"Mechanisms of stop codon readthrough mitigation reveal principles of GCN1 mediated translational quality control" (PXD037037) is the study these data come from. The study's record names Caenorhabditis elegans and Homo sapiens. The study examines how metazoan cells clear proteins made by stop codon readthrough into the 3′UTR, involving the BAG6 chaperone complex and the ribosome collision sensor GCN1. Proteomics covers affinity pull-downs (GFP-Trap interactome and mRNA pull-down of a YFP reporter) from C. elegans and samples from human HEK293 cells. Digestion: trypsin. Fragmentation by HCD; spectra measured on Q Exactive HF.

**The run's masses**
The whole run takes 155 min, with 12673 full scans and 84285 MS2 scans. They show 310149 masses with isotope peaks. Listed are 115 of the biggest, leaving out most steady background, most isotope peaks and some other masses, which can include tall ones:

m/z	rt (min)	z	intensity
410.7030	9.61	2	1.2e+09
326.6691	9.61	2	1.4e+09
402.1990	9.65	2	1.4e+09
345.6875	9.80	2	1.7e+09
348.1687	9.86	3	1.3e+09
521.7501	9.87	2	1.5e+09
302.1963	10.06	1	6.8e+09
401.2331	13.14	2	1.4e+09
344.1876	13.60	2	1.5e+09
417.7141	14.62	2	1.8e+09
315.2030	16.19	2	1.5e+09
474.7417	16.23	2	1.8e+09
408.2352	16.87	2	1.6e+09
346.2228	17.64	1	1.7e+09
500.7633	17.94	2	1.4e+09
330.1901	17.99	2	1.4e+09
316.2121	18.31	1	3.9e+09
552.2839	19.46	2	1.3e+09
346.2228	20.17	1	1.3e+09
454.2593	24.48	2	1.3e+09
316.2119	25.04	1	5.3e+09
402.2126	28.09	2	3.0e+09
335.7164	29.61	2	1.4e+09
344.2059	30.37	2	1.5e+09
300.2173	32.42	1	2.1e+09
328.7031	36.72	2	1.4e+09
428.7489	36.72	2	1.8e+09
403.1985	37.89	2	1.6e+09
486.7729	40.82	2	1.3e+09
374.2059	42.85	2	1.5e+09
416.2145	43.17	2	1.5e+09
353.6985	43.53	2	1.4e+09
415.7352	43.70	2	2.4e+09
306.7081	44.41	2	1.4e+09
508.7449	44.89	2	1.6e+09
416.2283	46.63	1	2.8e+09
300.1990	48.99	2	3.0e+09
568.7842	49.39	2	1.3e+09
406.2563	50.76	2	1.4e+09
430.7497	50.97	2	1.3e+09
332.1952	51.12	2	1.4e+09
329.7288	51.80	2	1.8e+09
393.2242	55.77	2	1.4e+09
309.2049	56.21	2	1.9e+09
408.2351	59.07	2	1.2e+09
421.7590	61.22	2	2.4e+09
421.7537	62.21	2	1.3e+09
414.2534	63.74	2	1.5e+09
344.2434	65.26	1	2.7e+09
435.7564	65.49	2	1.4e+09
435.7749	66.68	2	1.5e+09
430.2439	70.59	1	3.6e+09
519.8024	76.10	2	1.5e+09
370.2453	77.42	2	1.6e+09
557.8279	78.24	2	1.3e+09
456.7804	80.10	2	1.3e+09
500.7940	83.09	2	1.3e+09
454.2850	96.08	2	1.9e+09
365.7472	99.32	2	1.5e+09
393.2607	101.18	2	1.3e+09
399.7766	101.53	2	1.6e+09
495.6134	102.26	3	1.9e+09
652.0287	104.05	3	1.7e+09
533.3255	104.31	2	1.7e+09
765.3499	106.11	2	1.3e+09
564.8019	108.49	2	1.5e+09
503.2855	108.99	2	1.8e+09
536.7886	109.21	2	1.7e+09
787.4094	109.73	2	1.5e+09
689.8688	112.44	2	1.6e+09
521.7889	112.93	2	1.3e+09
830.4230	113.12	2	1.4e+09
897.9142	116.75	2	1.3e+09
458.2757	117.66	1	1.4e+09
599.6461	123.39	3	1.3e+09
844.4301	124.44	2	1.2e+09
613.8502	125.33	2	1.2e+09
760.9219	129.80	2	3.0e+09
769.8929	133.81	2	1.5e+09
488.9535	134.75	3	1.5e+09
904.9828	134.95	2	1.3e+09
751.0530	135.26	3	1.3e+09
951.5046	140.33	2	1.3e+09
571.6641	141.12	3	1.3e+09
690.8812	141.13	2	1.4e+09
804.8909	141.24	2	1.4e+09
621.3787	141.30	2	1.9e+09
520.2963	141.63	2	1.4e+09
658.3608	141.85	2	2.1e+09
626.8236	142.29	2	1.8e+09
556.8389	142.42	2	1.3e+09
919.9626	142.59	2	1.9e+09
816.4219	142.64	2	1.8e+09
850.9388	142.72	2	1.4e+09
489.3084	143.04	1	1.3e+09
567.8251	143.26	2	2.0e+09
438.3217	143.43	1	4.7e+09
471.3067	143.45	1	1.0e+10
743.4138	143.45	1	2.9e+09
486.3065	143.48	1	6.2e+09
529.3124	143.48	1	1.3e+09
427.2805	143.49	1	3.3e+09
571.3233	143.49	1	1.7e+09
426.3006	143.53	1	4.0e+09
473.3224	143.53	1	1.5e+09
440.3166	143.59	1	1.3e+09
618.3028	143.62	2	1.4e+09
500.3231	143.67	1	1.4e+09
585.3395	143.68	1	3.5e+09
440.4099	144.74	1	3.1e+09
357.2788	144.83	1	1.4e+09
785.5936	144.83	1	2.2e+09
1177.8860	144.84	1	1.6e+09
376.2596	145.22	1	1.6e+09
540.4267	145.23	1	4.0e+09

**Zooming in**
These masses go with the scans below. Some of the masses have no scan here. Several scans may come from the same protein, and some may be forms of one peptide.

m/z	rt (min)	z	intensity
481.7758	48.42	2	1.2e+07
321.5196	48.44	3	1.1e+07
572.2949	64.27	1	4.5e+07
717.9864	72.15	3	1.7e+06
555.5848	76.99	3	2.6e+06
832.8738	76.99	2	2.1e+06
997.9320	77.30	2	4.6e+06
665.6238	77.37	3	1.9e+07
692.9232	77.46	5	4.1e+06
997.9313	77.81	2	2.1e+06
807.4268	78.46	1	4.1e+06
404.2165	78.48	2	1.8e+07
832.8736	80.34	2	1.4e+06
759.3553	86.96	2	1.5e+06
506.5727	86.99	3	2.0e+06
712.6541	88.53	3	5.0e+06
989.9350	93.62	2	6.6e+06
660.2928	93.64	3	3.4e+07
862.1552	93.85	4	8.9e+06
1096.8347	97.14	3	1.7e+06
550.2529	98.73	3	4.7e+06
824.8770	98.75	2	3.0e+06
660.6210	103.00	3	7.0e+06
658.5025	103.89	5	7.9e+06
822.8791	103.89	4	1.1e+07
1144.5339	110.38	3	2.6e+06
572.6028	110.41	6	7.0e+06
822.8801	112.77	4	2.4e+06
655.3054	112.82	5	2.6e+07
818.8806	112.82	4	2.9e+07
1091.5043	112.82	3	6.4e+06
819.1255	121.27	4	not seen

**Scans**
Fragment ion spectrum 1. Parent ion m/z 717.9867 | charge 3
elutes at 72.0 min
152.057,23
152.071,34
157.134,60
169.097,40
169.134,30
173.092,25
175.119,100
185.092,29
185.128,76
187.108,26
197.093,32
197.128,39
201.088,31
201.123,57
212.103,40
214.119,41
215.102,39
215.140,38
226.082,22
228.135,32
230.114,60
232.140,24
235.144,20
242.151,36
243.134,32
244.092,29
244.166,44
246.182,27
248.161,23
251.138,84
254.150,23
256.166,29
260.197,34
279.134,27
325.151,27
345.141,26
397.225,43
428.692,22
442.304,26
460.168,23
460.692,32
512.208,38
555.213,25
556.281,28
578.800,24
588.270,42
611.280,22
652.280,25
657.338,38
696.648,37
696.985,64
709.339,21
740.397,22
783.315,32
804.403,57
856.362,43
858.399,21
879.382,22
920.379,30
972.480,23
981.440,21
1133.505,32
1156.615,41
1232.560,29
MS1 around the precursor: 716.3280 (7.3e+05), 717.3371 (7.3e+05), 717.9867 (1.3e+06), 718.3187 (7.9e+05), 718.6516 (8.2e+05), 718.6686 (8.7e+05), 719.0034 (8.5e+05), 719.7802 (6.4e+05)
Proposed peptides: not identified

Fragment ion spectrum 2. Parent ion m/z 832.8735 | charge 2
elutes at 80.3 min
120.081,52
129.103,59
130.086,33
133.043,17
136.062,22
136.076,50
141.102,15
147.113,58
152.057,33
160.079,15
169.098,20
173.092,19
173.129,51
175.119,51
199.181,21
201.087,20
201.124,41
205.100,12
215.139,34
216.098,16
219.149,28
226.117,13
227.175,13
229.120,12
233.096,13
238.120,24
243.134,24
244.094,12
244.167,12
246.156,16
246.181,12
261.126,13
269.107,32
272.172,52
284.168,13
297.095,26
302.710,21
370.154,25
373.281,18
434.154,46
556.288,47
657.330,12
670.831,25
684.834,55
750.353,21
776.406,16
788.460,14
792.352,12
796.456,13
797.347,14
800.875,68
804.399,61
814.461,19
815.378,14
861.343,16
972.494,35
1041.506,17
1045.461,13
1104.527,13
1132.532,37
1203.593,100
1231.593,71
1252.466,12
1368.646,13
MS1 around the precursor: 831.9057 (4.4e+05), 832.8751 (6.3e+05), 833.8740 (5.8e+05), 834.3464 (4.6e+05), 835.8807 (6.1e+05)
Proposed peptides:
#1 RANVDTFPAC[Carbamidomethyl]VHM[Oxidation]M, 0.50
#2 RANVDTFPAC[Carbamidomethyl]VHMM[Oxidation], 0.50
Source protein: Large ribosomal subunit protein uL16 (rpl-10L, Q09533)
Peak identities under the best match: 297.095 is y2; 434.154 is y3; 861.343 is y7; 556.288 is b5; 657.330 is b6; 804.399 is b7; 972.494 is b9; 1132.532 is b10; 1231.593 is b11; 1368.646 is b12; 684.834 is b12(2+); 233.096 is y2-CH4SO; 370.154 is y3-CH4SO; 797.347 is y7-CH4SO; 1045.461 is y9-CH4SO; 776.406 is a7; 1104.527 is a10; 1203.593 is a11; 800.875 is p-CH4SO(2+); 120.081 is F immonium; 133.043 is C(cam) immonium

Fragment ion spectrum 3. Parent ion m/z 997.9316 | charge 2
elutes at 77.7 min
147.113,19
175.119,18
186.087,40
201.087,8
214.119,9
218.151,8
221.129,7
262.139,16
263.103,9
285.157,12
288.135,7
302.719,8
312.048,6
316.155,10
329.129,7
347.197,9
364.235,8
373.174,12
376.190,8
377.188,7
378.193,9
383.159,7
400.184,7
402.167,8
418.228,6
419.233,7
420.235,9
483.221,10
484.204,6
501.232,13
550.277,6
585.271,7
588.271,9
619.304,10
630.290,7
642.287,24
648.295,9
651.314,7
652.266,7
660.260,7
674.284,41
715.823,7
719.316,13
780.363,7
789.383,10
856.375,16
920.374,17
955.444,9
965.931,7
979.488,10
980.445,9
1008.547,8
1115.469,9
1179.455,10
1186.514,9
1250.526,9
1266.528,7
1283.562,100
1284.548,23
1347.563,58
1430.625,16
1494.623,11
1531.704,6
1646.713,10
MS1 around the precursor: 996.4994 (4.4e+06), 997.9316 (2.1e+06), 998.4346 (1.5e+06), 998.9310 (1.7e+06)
Proposed peptides:
#1 ANVDTFPAC[Carbamidomethyl]VHMM[Oxidation]SNER, 0.80
#2 ANVDTFPAC[Carbamidomethyl]VHM[Oxidation]MSNER, 0.15
Source protein: Large ribosomal subunit protein uL16 (rpl-10L, Q09533)
Peak identities under the best match: 175.119 is y1; 652.266 is y5; 920.374 is y7; 1347.563 is y11; 674.284 is y11(2+); 1494.623 is y12; 186.087 is b2; 285.157 is b3; 400.184 is b4; 501.232 is b5; 648.295 is b6; 588.271 is y5-CH4SO; 719.316 is y6-CH4SO; 856.375 is y7-CH4SO; 955.444 is y8-CH4SO; 1115.469 is y9-CH4SO; 1186.514 is y10-CH4SO; 1283.562 is y11-CH4SO; 642.287 is y11-CH4SO(2+); 1430.625 is y12-CH4SO; 1646.713 is y14-CH4SO; 383.159 is b4-NH3; 483.221 is b5-H2O; 484.204 is b5-NH3; 630.290 is b6-H2O; 965.931 is p-CH4SO(2+); 329.129 is int PAC[Carbamidomethyl]

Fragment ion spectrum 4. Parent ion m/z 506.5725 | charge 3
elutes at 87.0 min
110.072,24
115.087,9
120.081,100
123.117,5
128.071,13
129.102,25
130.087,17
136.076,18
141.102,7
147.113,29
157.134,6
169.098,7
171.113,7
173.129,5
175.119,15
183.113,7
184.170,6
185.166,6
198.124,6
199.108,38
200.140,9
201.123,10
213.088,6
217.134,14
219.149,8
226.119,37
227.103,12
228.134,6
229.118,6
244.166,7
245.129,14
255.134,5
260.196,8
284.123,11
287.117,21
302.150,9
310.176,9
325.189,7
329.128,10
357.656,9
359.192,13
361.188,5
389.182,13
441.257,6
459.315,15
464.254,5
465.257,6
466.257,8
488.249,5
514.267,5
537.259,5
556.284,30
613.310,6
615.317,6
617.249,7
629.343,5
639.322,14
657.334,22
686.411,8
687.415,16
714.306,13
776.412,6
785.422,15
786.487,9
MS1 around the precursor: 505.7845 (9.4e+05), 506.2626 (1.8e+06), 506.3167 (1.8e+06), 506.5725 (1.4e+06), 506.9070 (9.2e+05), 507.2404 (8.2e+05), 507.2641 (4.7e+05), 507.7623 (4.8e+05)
Proposed peptides:
#1 RANVDTFPAC[Carbamidomethyl]VHM, 0.99
Source protein: Large ribosomal subunit protein uL16 (rpl-10L, Q09533)
Peak identities: 287.117 is y2; 617.249 is y5; 714.306 is y6; 357.656 is y6(2+); 441.257 is b4; 556.284 is b5; 657.334 is b6; 639.322 is b6-H2O; 329.128 is int PAC[Carbamidomethyl]; 110.072 is H immonium; 120.081 is F immonium

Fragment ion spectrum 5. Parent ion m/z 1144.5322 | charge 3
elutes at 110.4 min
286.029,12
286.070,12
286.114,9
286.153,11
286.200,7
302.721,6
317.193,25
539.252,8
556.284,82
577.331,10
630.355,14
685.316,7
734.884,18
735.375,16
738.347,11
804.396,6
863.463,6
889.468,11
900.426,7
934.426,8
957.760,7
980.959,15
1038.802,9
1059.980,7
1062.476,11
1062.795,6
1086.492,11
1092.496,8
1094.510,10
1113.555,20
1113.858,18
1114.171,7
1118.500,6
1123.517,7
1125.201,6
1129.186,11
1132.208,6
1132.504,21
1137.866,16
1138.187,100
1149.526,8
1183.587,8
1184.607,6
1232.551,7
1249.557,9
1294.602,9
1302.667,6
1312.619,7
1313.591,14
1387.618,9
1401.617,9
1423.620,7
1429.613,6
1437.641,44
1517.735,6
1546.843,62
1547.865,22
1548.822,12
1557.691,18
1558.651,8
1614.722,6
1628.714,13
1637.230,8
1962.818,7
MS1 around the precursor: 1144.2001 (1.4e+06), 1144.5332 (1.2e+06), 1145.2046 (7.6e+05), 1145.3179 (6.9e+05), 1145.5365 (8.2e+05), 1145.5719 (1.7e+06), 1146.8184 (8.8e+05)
Proposed peptides:
#1 RANVDTFPAC[Carbamidomethyl]VHMMSN[Deamidated]EREHLSSEALEAAR via the M+2 peak, 0.80
Source protein: Large ribosomal subunit protein uL16 (rpl-10L, Q09533), if the peptide is right
Peak identities: 317.193 is y3; 630.355 is y6; 1183.587 is y11; 734.884 is y13(2+); 900.426 is y16(2+); 1149.526 is y20(2+); 1313.591 is y23(2+); 1437.641 is y25(2+); 1637.230 is y29(2+); 556.284 is b5; 804.396 is b7; 1132.504 is b10; 1628.714 is y29-NH3(2+); 539.252 is b5-NH3; 1137.866 is p-H2O(3+); 1138.187 is p-NH3(3+)

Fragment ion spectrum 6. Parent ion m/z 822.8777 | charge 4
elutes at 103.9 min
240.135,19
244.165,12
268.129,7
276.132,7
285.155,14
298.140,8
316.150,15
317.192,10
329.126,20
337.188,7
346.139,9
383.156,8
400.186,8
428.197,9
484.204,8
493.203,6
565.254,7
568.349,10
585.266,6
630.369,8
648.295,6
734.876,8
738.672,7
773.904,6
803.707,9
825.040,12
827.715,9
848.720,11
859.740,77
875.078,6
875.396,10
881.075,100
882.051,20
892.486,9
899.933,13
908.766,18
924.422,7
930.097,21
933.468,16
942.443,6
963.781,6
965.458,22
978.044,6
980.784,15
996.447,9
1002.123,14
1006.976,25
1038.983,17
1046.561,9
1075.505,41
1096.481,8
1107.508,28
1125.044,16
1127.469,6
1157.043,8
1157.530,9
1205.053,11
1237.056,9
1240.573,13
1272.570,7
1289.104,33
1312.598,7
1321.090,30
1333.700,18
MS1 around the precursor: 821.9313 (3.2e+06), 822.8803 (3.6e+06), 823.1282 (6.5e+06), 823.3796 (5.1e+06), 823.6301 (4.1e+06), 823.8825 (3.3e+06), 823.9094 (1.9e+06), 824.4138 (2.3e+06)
Proposed peptides:
#1 ANVDTFPAC[Carbamidomethyl]VHM[Oxidation]MSNEREHLSSEALEAAR, 0.90
#2 ANVDTFPAC[Carbamidomethyl]VHMM[Oxidation]SNEREHLSSEALEAAR, 0.05
Source protein: Large ribosomal subunit protein uL16 (rpl-10L, Q09533)
Peak identities under the best match: 317.192 is y3; 630.369 is y6; 933.468 is y9; 1046.561 is y10; 734.876 is y13(2+); 899.933 is y16(2+); 965.458 is y17(2+); 1038.983 is y18(2+); 1107.508 is y19(2+); 738.672 is y19(3+); 1157.043 is y20(2+); 1237.056 is y21(2+); 825.040 is y21(3+); 1272.570 is y22(2+); 848.720 is y22(3+); 1321.090 is y23(2+); 881.075 is y23(3+); 930.097 is y24(3+); 963.781 is y25(3+); 1002.123 is y26(3+); 285.155 is b3; 400.186 is b4; 648.295 is b6; 1075.505 is b10; 1006.976 is y18-CH4SO(2+); 1125.044 is y20-CH4SO(2+); 1205.053 is y21-CH4SO(2+); 1240.573 is y22-CH4SO(2+); 1289.104 is y23-CH4SO(2+); 1312.598 is y23-NH3(2+); 268.129 is b3-NH3; 383.156 is b4-NH3; 484.204 is b5-NH3; 298.140 is int VDT-H2O; 316.150 is int VDT; 329.126 is int PAC[Carbamidomethyl]; 428.197 is int PAC[Carbamidomethyl]V; 565.254 is int PAC[Carbamidomethyl]VH

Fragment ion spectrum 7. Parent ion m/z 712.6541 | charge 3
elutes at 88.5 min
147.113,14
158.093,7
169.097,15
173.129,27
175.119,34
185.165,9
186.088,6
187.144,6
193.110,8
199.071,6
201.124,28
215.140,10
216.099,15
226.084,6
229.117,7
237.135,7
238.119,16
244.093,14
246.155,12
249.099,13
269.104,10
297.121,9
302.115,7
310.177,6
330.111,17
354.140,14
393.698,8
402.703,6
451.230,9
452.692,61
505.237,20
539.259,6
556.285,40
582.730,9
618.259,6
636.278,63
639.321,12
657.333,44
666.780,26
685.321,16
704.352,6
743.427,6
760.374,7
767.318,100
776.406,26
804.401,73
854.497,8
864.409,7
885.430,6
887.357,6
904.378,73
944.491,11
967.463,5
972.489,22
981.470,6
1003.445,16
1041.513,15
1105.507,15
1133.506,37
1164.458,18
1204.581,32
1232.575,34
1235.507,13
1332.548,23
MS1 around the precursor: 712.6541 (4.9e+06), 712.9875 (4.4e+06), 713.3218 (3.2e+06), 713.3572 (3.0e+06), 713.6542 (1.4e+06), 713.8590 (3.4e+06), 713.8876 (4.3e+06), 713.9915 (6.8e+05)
Proposed peptides: no peptide assigned

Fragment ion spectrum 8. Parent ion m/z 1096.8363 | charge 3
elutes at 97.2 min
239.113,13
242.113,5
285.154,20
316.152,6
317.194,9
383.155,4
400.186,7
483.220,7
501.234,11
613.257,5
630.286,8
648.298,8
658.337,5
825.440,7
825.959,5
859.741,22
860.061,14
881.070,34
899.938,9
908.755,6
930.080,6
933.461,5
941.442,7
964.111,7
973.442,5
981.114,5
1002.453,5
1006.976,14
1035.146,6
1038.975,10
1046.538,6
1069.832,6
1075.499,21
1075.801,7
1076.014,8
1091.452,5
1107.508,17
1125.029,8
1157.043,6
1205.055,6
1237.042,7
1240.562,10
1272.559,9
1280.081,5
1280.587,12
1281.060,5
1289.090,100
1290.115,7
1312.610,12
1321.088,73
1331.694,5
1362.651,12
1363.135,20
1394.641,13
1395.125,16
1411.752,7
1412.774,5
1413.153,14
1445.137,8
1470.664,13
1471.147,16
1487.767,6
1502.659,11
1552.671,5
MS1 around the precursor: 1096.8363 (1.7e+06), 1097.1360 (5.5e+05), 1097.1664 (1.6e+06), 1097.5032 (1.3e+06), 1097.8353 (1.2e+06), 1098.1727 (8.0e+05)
Same neutral mass as scan 6, in a different charge state, but 7 min earlier. A modification may sit on another residue here, which would move the fragments between the two sites. The peaks in common include that scan's y10, y16(2+), y18(2+), y19(2+), y20(2+), y21(2+), y22(2+) and y23(2+).
Proposed peptides:
#1 ANVDTFPAC[Carbamidomethyl]VHMM[Oxidation]SNEREHLSSEALEAAR, 0.70
#2 ANVDTFPAC[Carbamidomethyl]VHM[Oxidation]MSNEREHLSSEALEAAR, 0.25
Source protein: Large ribosomal subunit protein uL16 (rpl-10L, Q09533)
Peak identities under the best match: 317.194 is y3; 933.461 is y9; 1046.538 is y10; 899.938 is y16(2+); 973.442 is y17(2+); 1038.975 is y18(2+); 1107.508 is y19(2+); 1157.043 is y20(2+); 1237.042 is y21(2+); 1272.559 is y22(2+); 1321.088 is y23(2+); 1394.641 is y24(2+); 1445.137 is y25(2+); 1502.659 is y26(2+); 1035.146 is y27(3+); 285.154 is b3; 400.186 is b4; 501.234 is b5; 648.298 is b6; 1075.499 is b10; 1006.976 is y18-CH4SO(2+); 1205.055 is y21-CH4SO(2+); 1312.610 is y23-NH3(2+); 1470.664 is y26-CH4SO(2+); 383.155 is b4-NH3; 483.220 is b5-H2O; 630.286 is b6-H2O; 1413.153 is b25-H2O(2+); 316.152 is int VDT

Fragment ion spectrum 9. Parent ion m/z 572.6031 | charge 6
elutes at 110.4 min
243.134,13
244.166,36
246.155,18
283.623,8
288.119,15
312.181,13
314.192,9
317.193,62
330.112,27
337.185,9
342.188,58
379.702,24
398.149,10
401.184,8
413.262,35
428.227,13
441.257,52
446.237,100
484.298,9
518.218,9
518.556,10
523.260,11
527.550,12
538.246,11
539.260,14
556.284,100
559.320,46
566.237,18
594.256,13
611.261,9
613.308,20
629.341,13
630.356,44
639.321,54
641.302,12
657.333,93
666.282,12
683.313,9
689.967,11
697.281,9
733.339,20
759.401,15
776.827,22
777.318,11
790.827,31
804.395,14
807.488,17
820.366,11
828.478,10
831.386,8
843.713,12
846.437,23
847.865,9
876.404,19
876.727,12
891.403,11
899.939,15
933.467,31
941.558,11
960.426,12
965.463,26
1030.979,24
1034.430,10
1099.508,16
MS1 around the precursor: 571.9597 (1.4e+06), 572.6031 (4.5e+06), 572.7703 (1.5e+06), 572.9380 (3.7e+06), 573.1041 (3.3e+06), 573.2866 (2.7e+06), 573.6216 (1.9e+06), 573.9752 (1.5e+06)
Proposed peptides:
#1 RANVDTFPAC[Carbamidomethyl]VHMMSNEREHLSSEALEAAR via the M+2 peak, 0.90
Source protein: Large ribosomal subunit protein uL16 (rpl-10L, Q09533)
Peak identities: 246.155 is y2; 317.193 is y3; 446.237 is y4; 559.320 is y5; 630.356 is y6; 759.401 is y7; 846.437 is y8; 933.467 is y9; 899.939 is y16(2+); 965.463 is y17(2+); 1030.979 is y18(2+); 1099.508 is y19(2+); 733.339 is y19(3+); 342.188 is b3; 441.257 is b4; 556.284 is b5; 657.333 is b6; 804.395 is b7; 428.227 is y4-H2O; 539.260 is b5-NH3; 639.321 is b6-H2O; 314.192 is a3; 413.262 is a4; 629.341 is a6; 243.134 is int LE; 288.119 is int SEA

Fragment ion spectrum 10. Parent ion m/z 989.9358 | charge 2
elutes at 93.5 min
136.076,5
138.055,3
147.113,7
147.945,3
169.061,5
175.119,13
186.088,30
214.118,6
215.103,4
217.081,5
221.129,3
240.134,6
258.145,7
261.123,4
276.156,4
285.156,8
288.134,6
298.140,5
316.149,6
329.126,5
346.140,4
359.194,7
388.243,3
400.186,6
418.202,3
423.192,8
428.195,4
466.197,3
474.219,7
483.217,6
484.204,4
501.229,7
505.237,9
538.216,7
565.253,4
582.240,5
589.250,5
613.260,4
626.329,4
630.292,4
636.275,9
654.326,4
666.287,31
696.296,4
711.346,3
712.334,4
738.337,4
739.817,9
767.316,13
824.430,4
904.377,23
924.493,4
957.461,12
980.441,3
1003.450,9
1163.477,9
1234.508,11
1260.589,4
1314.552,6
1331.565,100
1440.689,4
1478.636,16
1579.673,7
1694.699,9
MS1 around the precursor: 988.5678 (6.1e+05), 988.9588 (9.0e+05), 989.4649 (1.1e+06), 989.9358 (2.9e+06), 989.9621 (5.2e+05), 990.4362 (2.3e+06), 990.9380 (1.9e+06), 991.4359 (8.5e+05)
Compared with scan 6, this peptide measures about 1309.62 Da lighter. Recurring here: scan 6's b3 and b4. Moved by the same mass, divided by the ion's charge: that scan's y21(2+) to 582.240 (y9(2+) here), y23(2+) to 666.287 (y11(2+) here).
Proposed peptides:
#1 ANVDTFPAC[Carbamidomethyl]VHMMSNER, 0.99
Source protein: Large ribosomal subunit protein uL16 (rpl-10L, Q09533)
Peak identities: 175.119 is y1; 418.202 is y3; 505.237 is y4; 636.275 is y5; 767.316 is y6; 904.377 is y7; 1003.450 is y8; 1163.477 is y9; 582.240 is y9(2+); 1234.508 is y10; 1331.565 is y11; 666.287 is y11(2+); 1478.636 is y12; 739.817 is y12(2+); 1579.673 is y13; 1694.699 is y14; 186.088 is b2; 285.156 is b3; 400.186 is b4; 501.229 is b5; 1314.552 is y11-NH3; 169.061 is b2-NH3; 483.217 is b5-H2O; 484.204 is b5-NH3; 630.292 is b6-H2O; 214.118 is int NV; 215.103 is int VD; 217.081 is int DT; 298.140 is int VDT-H2O; 316.149 is int VDT; 329.126 is int PAC[Carbamidomethyl]; 428.195 is int PAC[Carbamidomethyl]V; 565.253 is int PAC[Carbamidomethyl]VH; 696.296 is int PAC[Carbamidomethyl]VHM

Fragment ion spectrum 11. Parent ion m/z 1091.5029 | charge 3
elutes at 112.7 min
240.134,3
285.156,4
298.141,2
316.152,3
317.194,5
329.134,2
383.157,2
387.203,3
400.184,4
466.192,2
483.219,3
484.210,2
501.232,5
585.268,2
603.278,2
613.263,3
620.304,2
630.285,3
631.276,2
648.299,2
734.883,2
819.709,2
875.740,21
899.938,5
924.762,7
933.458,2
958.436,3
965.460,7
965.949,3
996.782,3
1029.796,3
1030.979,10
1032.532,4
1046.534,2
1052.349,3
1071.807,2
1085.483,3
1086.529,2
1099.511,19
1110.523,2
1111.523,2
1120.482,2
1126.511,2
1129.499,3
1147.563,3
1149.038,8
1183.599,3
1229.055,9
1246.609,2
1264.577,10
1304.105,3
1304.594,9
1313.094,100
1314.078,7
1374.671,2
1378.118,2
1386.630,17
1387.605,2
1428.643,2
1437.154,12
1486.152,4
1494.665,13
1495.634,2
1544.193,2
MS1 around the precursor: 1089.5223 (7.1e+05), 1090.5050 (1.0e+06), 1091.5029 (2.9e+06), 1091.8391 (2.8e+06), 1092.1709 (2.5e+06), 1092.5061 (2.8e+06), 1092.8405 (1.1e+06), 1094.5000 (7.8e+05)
Against scan 6, this peptide measures about 15.99 Da lighter. Recurring here: scan 6's b3, b4, b6, y3, y9, y13(2+), y16(2+) and y17(2+). Shifted by that mass, divided by the ion's charge: scan 6's y18(2+) to 1030.979, y19(2+) to 1099.511, y20(2+) to 1149.038, y21(2+) to 1229.055, y22(2+) to 1264.577.
Proposed peptides:
#1 ANVDTFPAC[Carbamidomethyl]VHMMSNEREHLSSEALEAAR, 0.99
Source protein: Large ribosomal subunit protein uL16 (rpl-10L, Q09533)
Peak identities: 317.194 is y3; 933.458 is y9; 1046.534 is y10; 1183.599 is y11; 734.883 is y13(2+); 899.938 is y16(2+); 965.460 is y17(2+); 1030.979 is y18(2+); 1099.511 is y19(2+); 1149.038 is y20(2+); 1229.055 is y21(2+); 1264.577 is y22(2+); 1313.094 is y23(2+); 1386.630 is y24(2+); 1437.154 is y25(2+); 1494.665 is y26(2+); 996.782 is y26(3+); 1544.193 is y27(2+); 285.156 is b3; 400.184 is b4; 501.232 is b5; 648.299 is b6; 1304.105 is y23-H2O(2+); 1304.594 is y23-NH3(2+); 1378.118 is y24-NH3(2+); 1428.643 is y25-NH3(2+); 1486.152 is y26-NH3(2+); 383.157 is b4-NH3; 483.219 is b5-H2O; 484.210 is b5-NH3; 630.285 is b6-H2O; 631.276 is b6-NH3; 620.304 is a6; 1085.483 is p-H2O(3+); 298.141 is int VDT-H2O; 316.152 is int VDT

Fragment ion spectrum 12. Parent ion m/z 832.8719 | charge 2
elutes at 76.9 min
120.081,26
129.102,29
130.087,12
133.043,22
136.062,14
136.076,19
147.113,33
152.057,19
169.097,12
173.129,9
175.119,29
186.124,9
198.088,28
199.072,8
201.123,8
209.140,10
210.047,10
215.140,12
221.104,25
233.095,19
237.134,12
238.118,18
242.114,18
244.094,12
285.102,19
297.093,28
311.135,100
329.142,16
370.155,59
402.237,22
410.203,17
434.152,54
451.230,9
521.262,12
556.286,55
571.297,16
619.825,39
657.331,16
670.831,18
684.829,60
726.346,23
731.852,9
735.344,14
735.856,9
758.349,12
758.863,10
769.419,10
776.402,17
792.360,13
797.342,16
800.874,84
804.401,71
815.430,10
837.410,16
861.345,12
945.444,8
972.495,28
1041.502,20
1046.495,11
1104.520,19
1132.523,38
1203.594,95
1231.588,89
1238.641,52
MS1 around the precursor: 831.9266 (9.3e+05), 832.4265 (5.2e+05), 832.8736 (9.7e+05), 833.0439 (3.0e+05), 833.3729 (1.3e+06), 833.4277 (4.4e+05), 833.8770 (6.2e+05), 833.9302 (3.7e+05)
Compared with scan 4, this peptide measures about 147.03 Da heavier. Recurring here: that scan's b5 and b6. Shifted by that mass: scan 4's y2 to 434.152 (y3 here), y6 to 861.345 (y7 here).
Proposed peptides:
#1 RANVDTFPAC[Carbamidomethyl]VHM[Oxidation]M, 0.99
Source protein: Large ribosomal subunit protein uL16 (rpl-10L, Q09533)
Peak identities: 297.093 is y2; 434.152 is y3; 861.345 is y7; 556.286 is b5; 657.331 is b6; 804.401 is b7; 451.230 is b8(2+); 972.495 is b9; 1132.523 is b10; 1231.588 is b11; 684.829 is b12(2+); 758.349 is b13(2+); 233.095 is y2-CH4SO; 370.155 is y3-CH4SO; 797.342 is y7-CH4SO; 776.402 is a7; 1104.520 is a10; 1203.594 is a11; 800.874 is p-CH4SO(2+); 120.081 is F immonium; 133.043 is C(cam) immonium

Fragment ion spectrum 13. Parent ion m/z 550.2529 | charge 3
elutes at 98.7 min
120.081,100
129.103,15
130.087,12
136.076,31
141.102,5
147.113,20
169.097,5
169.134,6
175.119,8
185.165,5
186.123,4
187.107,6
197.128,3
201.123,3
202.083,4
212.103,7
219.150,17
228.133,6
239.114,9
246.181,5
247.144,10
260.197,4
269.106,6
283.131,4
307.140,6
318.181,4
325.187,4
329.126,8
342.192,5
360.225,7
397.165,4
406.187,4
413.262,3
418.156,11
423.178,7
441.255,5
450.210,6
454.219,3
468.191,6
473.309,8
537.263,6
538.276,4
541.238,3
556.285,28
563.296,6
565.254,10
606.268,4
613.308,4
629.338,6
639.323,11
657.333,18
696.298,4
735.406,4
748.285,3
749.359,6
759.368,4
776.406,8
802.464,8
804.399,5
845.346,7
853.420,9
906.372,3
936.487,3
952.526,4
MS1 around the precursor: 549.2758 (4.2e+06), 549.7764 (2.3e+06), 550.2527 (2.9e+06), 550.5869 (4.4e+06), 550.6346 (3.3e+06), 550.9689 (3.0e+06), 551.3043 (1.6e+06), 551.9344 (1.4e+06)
Relative to scan 12, the neutral mass is about 15.99 Da lighter. The peaks in common include scan 12's b5, b6 and b7. Shifted by that mass: that scan's y3 to 418.156, y7 to 845.346.
Proposed peptides:
#1 RANVDTFPAC[Carbamidomethyl]VHMM, 0.99
Source protein: Large ribosomal subunit protein uL16 (rpl-10L, Q09533)
Peak identities: 418.156 is y3; 748.285 is y6; 845.346 is y7; 423.178 is y7(2+); 342.192 is b3; 441.255 is b4; 556.285 is b5; 657.333 is b6; 804.399 is b7; 538.276 is b5-H2O; 639.323 is b6-H2O; 413.262 is a4; 629.338 is a6; 776.406 is a7; 329.126 is int PAC[Carbamidomethyl]; 397.165 is int C[Carbamidomethyl]VH; 565.254 is int PAC[Carbamidomethyl]VH; 696.298 is int PAC[Carbamidomethyl]VHM; 120.081 is F immonium

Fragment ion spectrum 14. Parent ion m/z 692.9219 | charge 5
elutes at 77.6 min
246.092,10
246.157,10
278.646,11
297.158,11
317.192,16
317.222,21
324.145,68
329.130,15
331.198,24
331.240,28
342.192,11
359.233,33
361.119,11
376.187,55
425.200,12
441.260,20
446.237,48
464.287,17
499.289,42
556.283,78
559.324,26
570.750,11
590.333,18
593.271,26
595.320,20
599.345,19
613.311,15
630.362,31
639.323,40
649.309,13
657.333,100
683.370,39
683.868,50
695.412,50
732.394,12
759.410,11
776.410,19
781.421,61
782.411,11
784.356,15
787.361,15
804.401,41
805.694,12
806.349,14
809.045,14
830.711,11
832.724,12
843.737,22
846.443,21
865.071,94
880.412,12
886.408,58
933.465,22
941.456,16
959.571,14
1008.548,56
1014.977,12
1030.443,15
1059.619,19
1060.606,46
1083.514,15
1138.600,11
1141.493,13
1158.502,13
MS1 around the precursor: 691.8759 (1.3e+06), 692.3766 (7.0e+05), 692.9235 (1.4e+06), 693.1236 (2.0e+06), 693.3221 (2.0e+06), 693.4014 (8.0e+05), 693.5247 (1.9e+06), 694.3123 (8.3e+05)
Relative to scan 6, this peptide measures about 172.09 Da heavier. Recurring here: scan 6's y3, y6 and y9.
Proposed peptides:
#1 RANVDTFPAC[Carbamidomethyl]VHM[Oxidation]M[Oxidation]SNEREHLSSEALEAAR, 0.99
Source protein: Large ribosomal subunit protein uL16 (rpl-10L, Q09533)
Peak identities: 246.157 is y2; 317.192 is y3; 446.237 is y4; 559.324 is y5; 630.362 is y6; 759.410 is y7; 846.443 is y8; 933.465 is y9; 649.309 is y17(3+); 886.408 is y23(3+); 342.192 is b3; 441.260 is b4; 556.283 is b5; 278.646 is b5(2+); 657.333 is b6; 804.401 is b7; 805.694 is b20(3+); 639.323 is b6-H2O; 787.361 is b7-NH3; 776.410 is a7; 329.130 is int PAC[Carbamidomethyl]

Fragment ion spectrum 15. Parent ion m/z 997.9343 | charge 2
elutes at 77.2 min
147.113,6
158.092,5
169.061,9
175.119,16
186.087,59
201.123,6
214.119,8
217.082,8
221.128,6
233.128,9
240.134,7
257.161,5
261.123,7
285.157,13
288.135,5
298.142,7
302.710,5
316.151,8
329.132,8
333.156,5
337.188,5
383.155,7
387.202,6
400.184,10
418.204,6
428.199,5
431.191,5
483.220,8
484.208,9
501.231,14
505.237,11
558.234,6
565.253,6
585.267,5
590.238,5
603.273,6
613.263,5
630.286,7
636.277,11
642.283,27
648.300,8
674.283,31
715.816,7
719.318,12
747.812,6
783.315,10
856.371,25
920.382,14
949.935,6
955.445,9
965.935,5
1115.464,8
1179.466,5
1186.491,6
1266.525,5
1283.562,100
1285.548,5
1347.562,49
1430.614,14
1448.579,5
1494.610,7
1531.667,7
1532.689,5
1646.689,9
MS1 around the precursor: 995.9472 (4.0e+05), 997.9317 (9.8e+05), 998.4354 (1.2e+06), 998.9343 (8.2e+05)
Against scan 10, the neutral mass is about 16.00 Da heavier. The peaks in common include scan 10's b2, b3, b4, b5, y1, y3, y4 and y5. Shifted by that mass, divided by the ion's charge: that scan's y6 to 783.315, y7 to 920.382, y9 to 1179.466, y9(2+) to 590.238, y11 to 1347.562.
Proposed peptides:
#1 ANVDTFPAC[Carbamidomethyl]VHM[Oxidation]MSNER, 0.95
#2 ANVDTFPAC[Carbamidomethyl]VHMM[Oxidation]SNER, 0.05
Source protein: Large ribosomal subunit protein uL16 (rpl-10L, Q09533)
Peak identities under the best match: 175.119 is y1; 418.204 is y3; 505.237 is y4; 636.277 is y5; 783.315 is y6; 920.382 is y7; 1179.466 is y9; 590.238 is y9(2+); 1347.562 is y11; 674.283 is y11(2+); 747.812 is y12(2+); 186.087 is b2; 285.157 is b3; 400.184 is b4; 501.231 is b5; 648.300 is b6; 719.318 is y6-CH4SO; 856.371 is y7-CH4SO; 955.445 is y8-CH4SO; 1283.562 is y11-CH4SO; 642.283 is y11-CH4SO(2+); 715.816 is y12-CH4SO(2+); 169.061 is b2-NH3; 383.155 is b4-NH3; 483.220 is b5-H2O; 484.208 is b5-NH3; 630.286 is b6-H2O; 158.092 is a2; 257.161 is a3; 965.935 is p-CH4SO(2+); 214.119 is int NV; 217.082 is int DT; 298.142 is int VDT-H2O; 316.151 is int VDT; 428.199 is int PAC[Carbamidomethyl]V; 565.253 is int PAC[Carbamidomethyl]VH

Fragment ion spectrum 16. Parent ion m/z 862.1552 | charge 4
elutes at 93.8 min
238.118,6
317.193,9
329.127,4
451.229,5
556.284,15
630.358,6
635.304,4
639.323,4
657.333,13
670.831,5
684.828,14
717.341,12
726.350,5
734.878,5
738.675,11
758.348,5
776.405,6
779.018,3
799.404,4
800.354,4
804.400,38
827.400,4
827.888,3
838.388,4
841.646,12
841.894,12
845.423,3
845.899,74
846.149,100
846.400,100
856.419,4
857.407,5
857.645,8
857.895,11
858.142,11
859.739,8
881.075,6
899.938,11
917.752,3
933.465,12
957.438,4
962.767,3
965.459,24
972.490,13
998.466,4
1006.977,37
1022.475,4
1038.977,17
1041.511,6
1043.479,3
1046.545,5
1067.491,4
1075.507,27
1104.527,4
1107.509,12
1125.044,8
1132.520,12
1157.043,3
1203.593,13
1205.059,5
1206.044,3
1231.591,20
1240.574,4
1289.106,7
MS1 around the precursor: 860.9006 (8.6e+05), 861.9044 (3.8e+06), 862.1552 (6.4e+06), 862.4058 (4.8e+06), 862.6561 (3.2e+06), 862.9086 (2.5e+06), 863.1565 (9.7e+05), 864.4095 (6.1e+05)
Proposed peptides:
#1 RANVDTFPAC[Carbamidomethyl]VHM[Oxidation]MSNEREHLSSEALEAAR via the M+1 peak, 0.98
Source protein: Large ribosomal subunit protein uL16 (rpl-10L, Q09533)
Peak identities: 317.193 is y3; 630.358 is y6; 933.465 is y9; 1046.545 is y10; 734.878 is y13(2+); 799.404 is y14(2+); 856.419 is y15(2+); 899.938 is y16(2+); 965.459 is y17(2+); 1038.977 is y18(2+); 1107.509 is y19(2+); 738.675 is y19(3+); 1157.043 is y20(2+); 881.075 is y23(3+); 556.284 is b5; 657.333 is b6; 804.400 is b7; 451.229 is b8(2+); 972.490 is b9; 1132.520 is b10; 1231.591 is b11; 684.828 is b12(2+); 758.348 is b13(2+); 800.354 is b20(3+); 962.767 is b25(3+); 1043.479 is b27(3+); 1006.977 is y18-CH4SO(2+); 1075.507 is y19-CH4SO(2+); 1125.044 is y20-CH4SO(2+); 639.323 is b6-H2O; 776.405 is a7; 1104.527 is a10; 1203.593 is a11; 845.899 is p-CH4SO(4+); 857.407 is p-H2O(4+); 857.645 is p-NH3(4+); 329.127 is int PAC[Carbamidomethyl]; 846.149 is p-CH4SO(4+) isotope; 846.400 is p-CH4SO(4+) 2nd isotope; 857.895 is p-NH3(4+) isotope; 858.142 is p-NH3(4+) 2nd isotope

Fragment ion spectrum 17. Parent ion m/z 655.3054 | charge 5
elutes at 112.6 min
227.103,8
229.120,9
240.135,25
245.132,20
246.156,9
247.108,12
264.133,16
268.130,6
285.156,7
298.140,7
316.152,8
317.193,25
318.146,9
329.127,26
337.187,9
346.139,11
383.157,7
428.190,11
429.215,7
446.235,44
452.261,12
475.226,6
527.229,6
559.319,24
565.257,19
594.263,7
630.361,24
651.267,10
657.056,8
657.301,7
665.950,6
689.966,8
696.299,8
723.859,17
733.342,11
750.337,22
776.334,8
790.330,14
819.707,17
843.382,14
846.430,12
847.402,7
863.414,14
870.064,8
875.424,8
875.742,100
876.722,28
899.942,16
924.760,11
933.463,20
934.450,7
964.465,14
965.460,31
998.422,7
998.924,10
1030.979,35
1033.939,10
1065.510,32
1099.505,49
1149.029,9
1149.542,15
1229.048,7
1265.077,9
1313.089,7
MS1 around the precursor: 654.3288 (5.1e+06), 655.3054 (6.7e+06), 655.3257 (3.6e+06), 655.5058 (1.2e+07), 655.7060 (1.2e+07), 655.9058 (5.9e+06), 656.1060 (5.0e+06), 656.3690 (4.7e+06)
The same neutral mass as scan 11, in a different charge state and at about the same time. Recurring here: scan 11's y9, y16(2+), y17(2+), y18(2+), y19(2+), y20(2+), y21(2+) and y23(2+).
Proposed peptides:
#1 ANVDTFPAC[Carbamidomethyl]VHMMSNEREHLSSEALEAAR, 0.99
Source protein: Large ribosomal subunit protein uL16 (rpl-10L, Q09533)
Peak identities: 246.156 is y2; 317.193 is y3; 446.235 is y4; 559.319 is y5; 630.361 is y6; 846.430 is y8; 933.463 is y9; 899.942 is y16(2+); 965.460 is y17(2+); 1030.979 is y18(2+); 1099.505 is y19(2+); 733.342 is y19(3+); 1149.029 is y20(2+); 1229.048 is y21(2+); 819.707 is y21(3+); 843.382 is y22(3+); 1313.089 is y23(2+); 875.742 is y23(3+); 924.760 is y24(3+); 285.156 is b3; 429.215 is y4-NH3; 268.130 is b3-NH3; 383.157 is b4-NH3; 298.140 is int VDT-H2O; 316.152 is int VDT; 329.127 is int PAC[Carbamidomethyl]; 565.257 is int PAC[Carbamidomethyl]VH; 696.299 is int PAC[Carbamidomethyl]VHM

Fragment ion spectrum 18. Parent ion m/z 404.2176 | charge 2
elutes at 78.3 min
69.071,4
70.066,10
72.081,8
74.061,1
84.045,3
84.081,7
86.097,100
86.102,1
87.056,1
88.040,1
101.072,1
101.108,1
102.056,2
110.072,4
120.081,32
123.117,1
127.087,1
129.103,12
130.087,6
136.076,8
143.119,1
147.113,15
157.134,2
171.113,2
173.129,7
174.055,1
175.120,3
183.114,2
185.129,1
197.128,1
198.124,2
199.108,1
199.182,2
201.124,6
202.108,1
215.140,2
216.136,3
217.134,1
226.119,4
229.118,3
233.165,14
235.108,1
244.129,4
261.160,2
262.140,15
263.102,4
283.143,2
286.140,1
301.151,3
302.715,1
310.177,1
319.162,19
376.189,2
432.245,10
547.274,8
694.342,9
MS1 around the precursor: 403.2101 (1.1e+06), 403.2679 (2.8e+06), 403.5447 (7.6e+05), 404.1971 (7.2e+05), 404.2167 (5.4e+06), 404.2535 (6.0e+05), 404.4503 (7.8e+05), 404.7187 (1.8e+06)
Proposed peptides:
#1 IFDLGN[Deamidated]K, 0.99
Source protein: Large ribosomal subunit protein uL16 (rpl-10L, Q09533)
Peak identities: 147.113 is y1; 262.140 is y2; 319.162 is y3; 432.245 is y4; 547.274 is y5; 694.342 is y6; 261.160 is b2; 376.189 is b3; 129.103 is y1-H2O; 130.087 is y1-NH3; 244.129 is y2-H2O; 301.151 is y3-H2O; 233.165 is a2; 143.119 is int LG-CO; 171.113 is int LG; 201.124 is int DL-CO; 229.118 is int DL; 235.108 is int FD-CO; 263.102 is int FD; 286.140 is int DLG; 84.081 is K-NH3 immonium; 86.097 is L/I immonium; 88.040 is D immonium; 101.108 is K immonium; 120.081 is F immonium

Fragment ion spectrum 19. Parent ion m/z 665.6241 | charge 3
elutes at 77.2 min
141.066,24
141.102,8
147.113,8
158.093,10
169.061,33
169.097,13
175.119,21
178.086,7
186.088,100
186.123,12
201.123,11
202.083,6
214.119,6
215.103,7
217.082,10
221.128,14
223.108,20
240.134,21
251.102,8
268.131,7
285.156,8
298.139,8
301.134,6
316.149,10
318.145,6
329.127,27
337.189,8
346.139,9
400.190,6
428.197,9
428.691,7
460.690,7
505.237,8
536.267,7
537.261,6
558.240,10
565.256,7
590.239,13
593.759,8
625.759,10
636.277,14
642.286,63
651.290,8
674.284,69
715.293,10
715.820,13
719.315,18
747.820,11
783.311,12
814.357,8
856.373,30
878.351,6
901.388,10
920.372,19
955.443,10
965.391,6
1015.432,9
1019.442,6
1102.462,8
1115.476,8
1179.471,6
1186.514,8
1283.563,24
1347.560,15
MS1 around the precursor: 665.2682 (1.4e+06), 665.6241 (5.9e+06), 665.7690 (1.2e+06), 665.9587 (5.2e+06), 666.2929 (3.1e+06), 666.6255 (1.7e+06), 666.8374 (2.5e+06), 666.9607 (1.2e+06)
The same neutral mass as scan 15, at another charge and at about the same time. Shared peaks include scan 15's y5, y6, y7, y9, y9(2+), y11, y11(2+) and y12(2+).
Proposed peptides:
#1 ANVDTFPAC[Carbamidomethyl]VHM[Oxidation]MSNER, 0.95
Source protein: Large ribosomal subunit protein uL16 (rpl-10L, Q09533)
Peak identities: 175.119 is y1; 505.237 is y4; 636.277 is y5; 783.311 is y6; 920.372 is y7; 460.690 is y7(2+); 1019.442 is y8; 1179.471 is y9; 590.239 is y9(2+); 625.759 is y10(2+); 1347.560 is y11; 674.284 is y11(2+); 747.820 is y12(2+); 186.088 is b2; 285.156 is b3; 719.315 is y6-CH4SO; 856.373 is y7-CH4SO; 428.691 is y7-CH4SO(2+); 955.443 is y8-CH4SO; 1115.476 is y9-CH4SO; 558.240 is y9-CH4SO(2+); 1186.514 is y10-CH4SO; 593.759 is y10-CH4SO(2+); 1283.563 is y11-CH4SO; 642.286 is y11-CH4SO(2+); 715.820 is y12-CH4SO(2+); 169.061 is b2-NH3; 268.131 is b3-NH3; 158.093 is a2; 141.102 is int PA-CO; 169.097 is int PA; 186.123 is int NV-CO; 202.083 is int SN; 214.119 is int NV; 215.103 is int VD; 217.082 is int DT; 298.139 is int VDT-H2O; 316.149 is int VDT; 329.127 is int PAC[Carbamidomethyl]; 428.197 is int PAC[Carbamidomethyl]V; 565.256 is int PAC[Carbamidomethyl]VH

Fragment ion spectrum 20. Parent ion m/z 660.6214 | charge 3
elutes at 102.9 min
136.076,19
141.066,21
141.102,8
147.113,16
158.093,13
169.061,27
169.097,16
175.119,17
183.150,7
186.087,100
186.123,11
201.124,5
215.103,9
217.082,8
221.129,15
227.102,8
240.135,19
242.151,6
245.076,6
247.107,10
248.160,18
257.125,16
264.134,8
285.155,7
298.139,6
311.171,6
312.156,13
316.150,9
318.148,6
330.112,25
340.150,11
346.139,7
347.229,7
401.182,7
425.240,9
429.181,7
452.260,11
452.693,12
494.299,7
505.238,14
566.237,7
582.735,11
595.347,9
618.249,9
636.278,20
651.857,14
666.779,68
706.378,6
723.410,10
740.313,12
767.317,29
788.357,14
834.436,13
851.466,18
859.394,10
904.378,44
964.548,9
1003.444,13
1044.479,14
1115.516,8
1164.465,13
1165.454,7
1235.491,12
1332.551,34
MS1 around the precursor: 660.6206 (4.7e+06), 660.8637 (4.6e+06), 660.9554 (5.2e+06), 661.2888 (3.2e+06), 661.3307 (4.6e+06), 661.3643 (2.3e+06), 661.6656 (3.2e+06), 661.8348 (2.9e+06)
Proposed peptides: no reliable match

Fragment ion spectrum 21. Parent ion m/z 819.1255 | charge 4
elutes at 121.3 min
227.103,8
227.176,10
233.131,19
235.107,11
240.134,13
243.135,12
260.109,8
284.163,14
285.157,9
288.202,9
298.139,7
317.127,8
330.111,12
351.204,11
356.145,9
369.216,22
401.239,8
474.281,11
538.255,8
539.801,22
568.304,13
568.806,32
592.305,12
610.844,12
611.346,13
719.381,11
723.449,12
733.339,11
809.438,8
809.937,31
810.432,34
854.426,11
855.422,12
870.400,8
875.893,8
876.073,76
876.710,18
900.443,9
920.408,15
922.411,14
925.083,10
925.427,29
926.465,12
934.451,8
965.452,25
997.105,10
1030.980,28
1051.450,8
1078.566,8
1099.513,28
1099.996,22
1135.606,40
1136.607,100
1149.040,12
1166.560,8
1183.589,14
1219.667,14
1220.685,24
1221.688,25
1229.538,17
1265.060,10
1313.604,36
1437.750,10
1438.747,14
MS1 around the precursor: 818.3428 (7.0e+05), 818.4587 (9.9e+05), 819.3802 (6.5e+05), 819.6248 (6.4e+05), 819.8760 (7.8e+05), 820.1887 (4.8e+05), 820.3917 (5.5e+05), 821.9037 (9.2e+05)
Proposed peptides: unidentified

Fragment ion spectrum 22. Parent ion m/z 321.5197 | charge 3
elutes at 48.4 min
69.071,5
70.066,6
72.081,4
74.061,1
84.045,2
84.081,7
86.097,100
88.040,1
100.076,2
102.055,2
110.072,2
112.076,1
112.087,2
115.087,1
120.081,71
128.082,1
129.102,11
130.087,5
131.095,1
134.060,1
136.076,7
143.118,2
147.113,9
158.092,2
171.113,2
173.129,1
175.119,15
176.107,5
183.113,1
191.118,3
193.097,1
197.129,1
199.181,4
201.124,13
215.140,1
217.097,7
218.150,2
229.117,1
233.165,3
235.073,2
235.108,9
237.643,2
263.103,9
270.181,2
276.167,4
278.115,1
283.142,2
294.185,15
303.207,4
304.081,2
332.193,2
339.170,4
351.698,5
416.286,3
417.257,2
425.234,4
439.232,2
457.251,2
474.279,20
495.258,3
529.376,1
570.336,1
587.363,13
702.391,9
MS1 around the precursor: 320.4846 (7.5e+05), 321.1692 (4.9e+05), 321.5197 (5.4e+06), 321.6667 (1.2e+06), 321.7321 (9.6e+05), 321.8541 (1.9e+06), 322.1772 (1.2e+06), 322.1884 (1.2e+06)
Against scan 18, this peptide measures about 155.12 Da heavier. Moved by the same mass: that scan's y2 to 417.257 (y3 here), y3 to 474.279 (y4 here), y4 to 587.363 (y5 here), y5 to 702.391 (y6 here).
Proposed peptides:
#1 IFDLGNKR, 0.99
Source protein: Large ribosomal subunit protein uL16 (rpl-10L, Q09533)
Peak identities: 175.119 is y1; 417.257 is y3; 474.279 is y4; 237.643 is y4(2+); 587.363 is y5; 294.185 is y5(2+); 702.391 is y6; 351.698 is y6(2+); 425.234 is y7(2+); 158.092 is y1-NH3; 457.251 is y4-NH3; 570.336 is y5-NH3; 233.165 is a2; 143.118 is int LG-CO; 171.113 is int LG; 201.124 is int DL-CO; 229.117 is int DL; 235.108 is int FD-CO; 263.103 is int FD; 84.081 is K-NH3 immonium; 86.097 is L/I immonium; 88.040 is D immonium; 112.087 is R-NH3 immonium; 120.081 is F immonium

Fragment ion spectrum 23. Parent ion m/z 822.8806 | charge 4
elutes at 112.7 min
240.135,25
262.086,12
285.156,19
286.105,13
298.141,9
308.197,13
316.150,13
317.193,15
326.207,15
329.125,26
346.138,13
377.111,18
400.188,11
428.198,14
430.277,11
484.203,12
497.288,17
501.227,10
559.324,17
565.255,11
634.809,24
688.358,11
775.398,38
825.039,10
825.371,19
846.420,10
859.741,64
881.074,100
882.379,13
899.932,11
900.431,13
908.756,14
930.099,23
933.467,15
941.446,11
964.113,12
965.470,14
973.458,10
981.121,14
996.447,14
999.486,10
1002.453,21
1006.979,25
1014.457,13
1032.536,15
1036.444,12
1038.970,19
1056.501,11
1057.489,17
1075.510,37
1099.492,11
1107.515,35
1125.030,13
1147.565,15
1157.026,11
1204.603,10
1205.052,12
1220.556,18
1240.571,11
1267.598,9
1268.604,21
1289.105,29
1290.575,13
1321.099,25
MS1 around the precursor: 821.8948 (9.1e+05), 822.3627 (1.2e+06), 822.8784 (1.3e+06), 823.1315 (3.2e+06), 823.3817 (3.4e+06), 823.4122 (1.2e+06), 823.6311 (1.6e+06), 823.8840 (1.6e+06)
Same precursor as scan 6, but 9 min later. A modification may sit on another residue here, which would move the fragments between the two sites. Recurring here: scan 6's y16(2+), y18(2+), y19(2+), y20(2+), y21(3+), y23(2+), y23(3+) and y24(3+).
Proposed peptides:
#1 ANVDTFPAC[Carbamidomethyl]VHMM[Oxidation]SNEREHLSSEALEAAR, 0.80
#2 ANVDTFPAC[Carbamidomethyl]VHM[Oxidation]MSNEREHLSSEALEAAR, 0.20
Source protein: Large ribosomal subunit protein uL16 (rpl-10L, Q09533)
Peak identities under the best match: 317.193 is y3; 559.324 is y5; 846.420 is y8; 933.467 is y9; 899.932 is y16(2+); 973.458 is y17(2+); 1038.970 is y18(2+); 1107.515 is y19(2+); 1157.026 is y20(2+); 825.039 is y21(3+); 1321.099 is y23(2+); 881.074 is y23(3+); 930.099 is y24(3+); 285.156 is b3; 400.188 is b4; 501.227 is b5; 1006.979 is y18-CH4SO(2+); 1075.510 is y19-CH4SO(2+); 1289.105 is y23-CH4SO(2+); 484.203 is b5-NH3; 1057.489 is b10-H2O; 298.141 is int VDT-H2O; 316.150 is int VDT; 329.125 is int PAC[Carbamidomethyl]; 428.198 is int PAC[Carbamidomethyl]V; 565.255 is int PAC[Carbamidomethyl]VH; 825.371 is y21(3+) isotope; 900.431 is y16(2+) isotope

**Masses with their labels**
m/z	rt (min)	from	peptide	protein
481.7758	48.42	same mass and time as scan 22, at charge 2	IFDLGNKR	rpl-10L
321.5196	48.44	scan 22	IFDLGNKR	rpl-10L
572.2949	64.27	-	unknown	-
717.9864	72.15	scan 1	unknown	-
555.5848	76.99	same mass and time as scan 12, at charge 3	RANVDTFPAC[Carbamidomethyl]VHM[Oxidation]M	rpl-10L
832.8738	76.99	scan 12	RANVDTFPAC[Carbamidomethyl]VHM[Oxidation]M	rpl-10L
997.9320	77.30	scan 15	ANVDTFPAC[Carbamidomethyl]VHM[Oxidation]MSNER (site uncertain)	rpl-10L
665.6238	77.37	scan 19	ANVDTFPAC[Carbamidomethyl]VHM[Oxidation]MSNER	rpl-10L
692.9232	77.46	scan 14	RANVDTFPAC[Carbamidomethyl]VHM[Oxidation]M[Oxidation]SNEREHLSSEALEAAR	rpl-10L
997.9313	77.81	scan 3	ANVDTFPAC[Carbamidomethyl]VHMM[Oxidation]SNER (site uncertain)	rpl-10L
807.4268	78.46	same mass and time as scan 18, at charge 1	IFDLGN[Deamidated]K	rpl-10L
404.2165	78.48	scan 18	IFDLGN[Deamidated]K	rpl-10L
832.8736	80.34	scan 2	RANVDTFPAC[Carbamidomethyl]VHM[Oxidation]M (site uncertain)	rpl-10L
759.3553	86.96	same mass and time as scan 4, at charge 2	RANVDTFPAC[Carbamidomethyl]VHM	rpl-10L
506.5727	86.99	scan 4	RANVDTFPAC[Carbamidomethyl]VHM	rpl-10L
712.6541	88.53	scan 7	unknown	-
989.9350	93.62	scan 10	ANVDTFPAC[Carbamidomethyl]VHMMSNER	rpl-10L
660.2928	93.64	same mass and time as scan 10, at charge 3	ANVDTFPAC[Carbamidomethyl]VHMMSNER	rpl-10L
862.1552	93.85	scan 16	RANVDTFPAC[Carbamidomethyl]VHM[Oxidation]MSNEREHLSSEALEAAR via the M+1 peak	rpl-10L
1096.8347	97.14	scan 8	ANVDTFPAC[Carbamidomethyl]VHMM[Oxidation]SNEREHLSSEALEAAR (site uncertain)	rpl-10L
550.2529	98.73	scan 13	RANVDTFPAC[Carbamidomethyl]VHMM	rpl-10L
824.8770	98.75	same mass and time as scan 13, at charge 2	RANVDTFPAC[Carbamidomethyl]VHMM	rpl-10L
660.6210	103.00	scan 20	unknown	-
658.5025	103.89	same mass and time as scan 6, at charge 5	ANVDTFPAC[Carbamidomethyl]VHM[Oxidation]MSNEREHLSSEALEAAR (site uncertain)	rpl-10L
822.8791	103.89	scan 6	ANVDTFPAC[Carbamidomethyl]VHM[Oxidation]MSNEREHLSSEALEAAR (site uncertain)	rpl-10L
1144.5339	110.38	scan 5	RANVDTFPAC[Carbamidomethyl]VHMMSN[Deamidated]EREHLSSEALEAAR via the M+2 peak (uncertain)	rpl-10L, if the peptide is right
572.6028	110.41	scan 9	RANVDTFPAC[Carbamidomethyl]VHMMSNEREHLSSEALEAAR via the M+2 peak	rpl-10L
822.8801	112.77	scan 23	ANVDTFPAC[Carbamidomethyl]VHMM[Oxidation]SNEREHLSSEALEAAR (site uncertain)	rpl-10L
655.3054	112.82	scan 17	ANVDTFPAC[Carbamidomethyl]VHMMSNEREHLSSEALEAAR	rpl-10L
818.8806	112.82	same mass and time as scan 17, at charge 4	ANVDTFPAC[Carbamidomethyl]VHMMSNEREHLSSEALEAAR	rpl-10L
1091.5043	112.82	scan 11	ANVDTFPAC[Carbamidomethyl]VHMMSNEREHLSSEALEAAR	rpl-10L
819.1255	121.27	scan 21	unknown	-

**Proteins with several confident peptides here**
- Scans 2, 3, 4, 6, 8, 9, 10, 11, 12, 13, 14, 15, 16, 17, 18, 19, 22 and 23: 7 peptides of Large ribosomal subunit protein uL16 (rpl-10L, Q09533). These scans cover residues 33-69 of its 214 residues. Scan 5 may belong here too.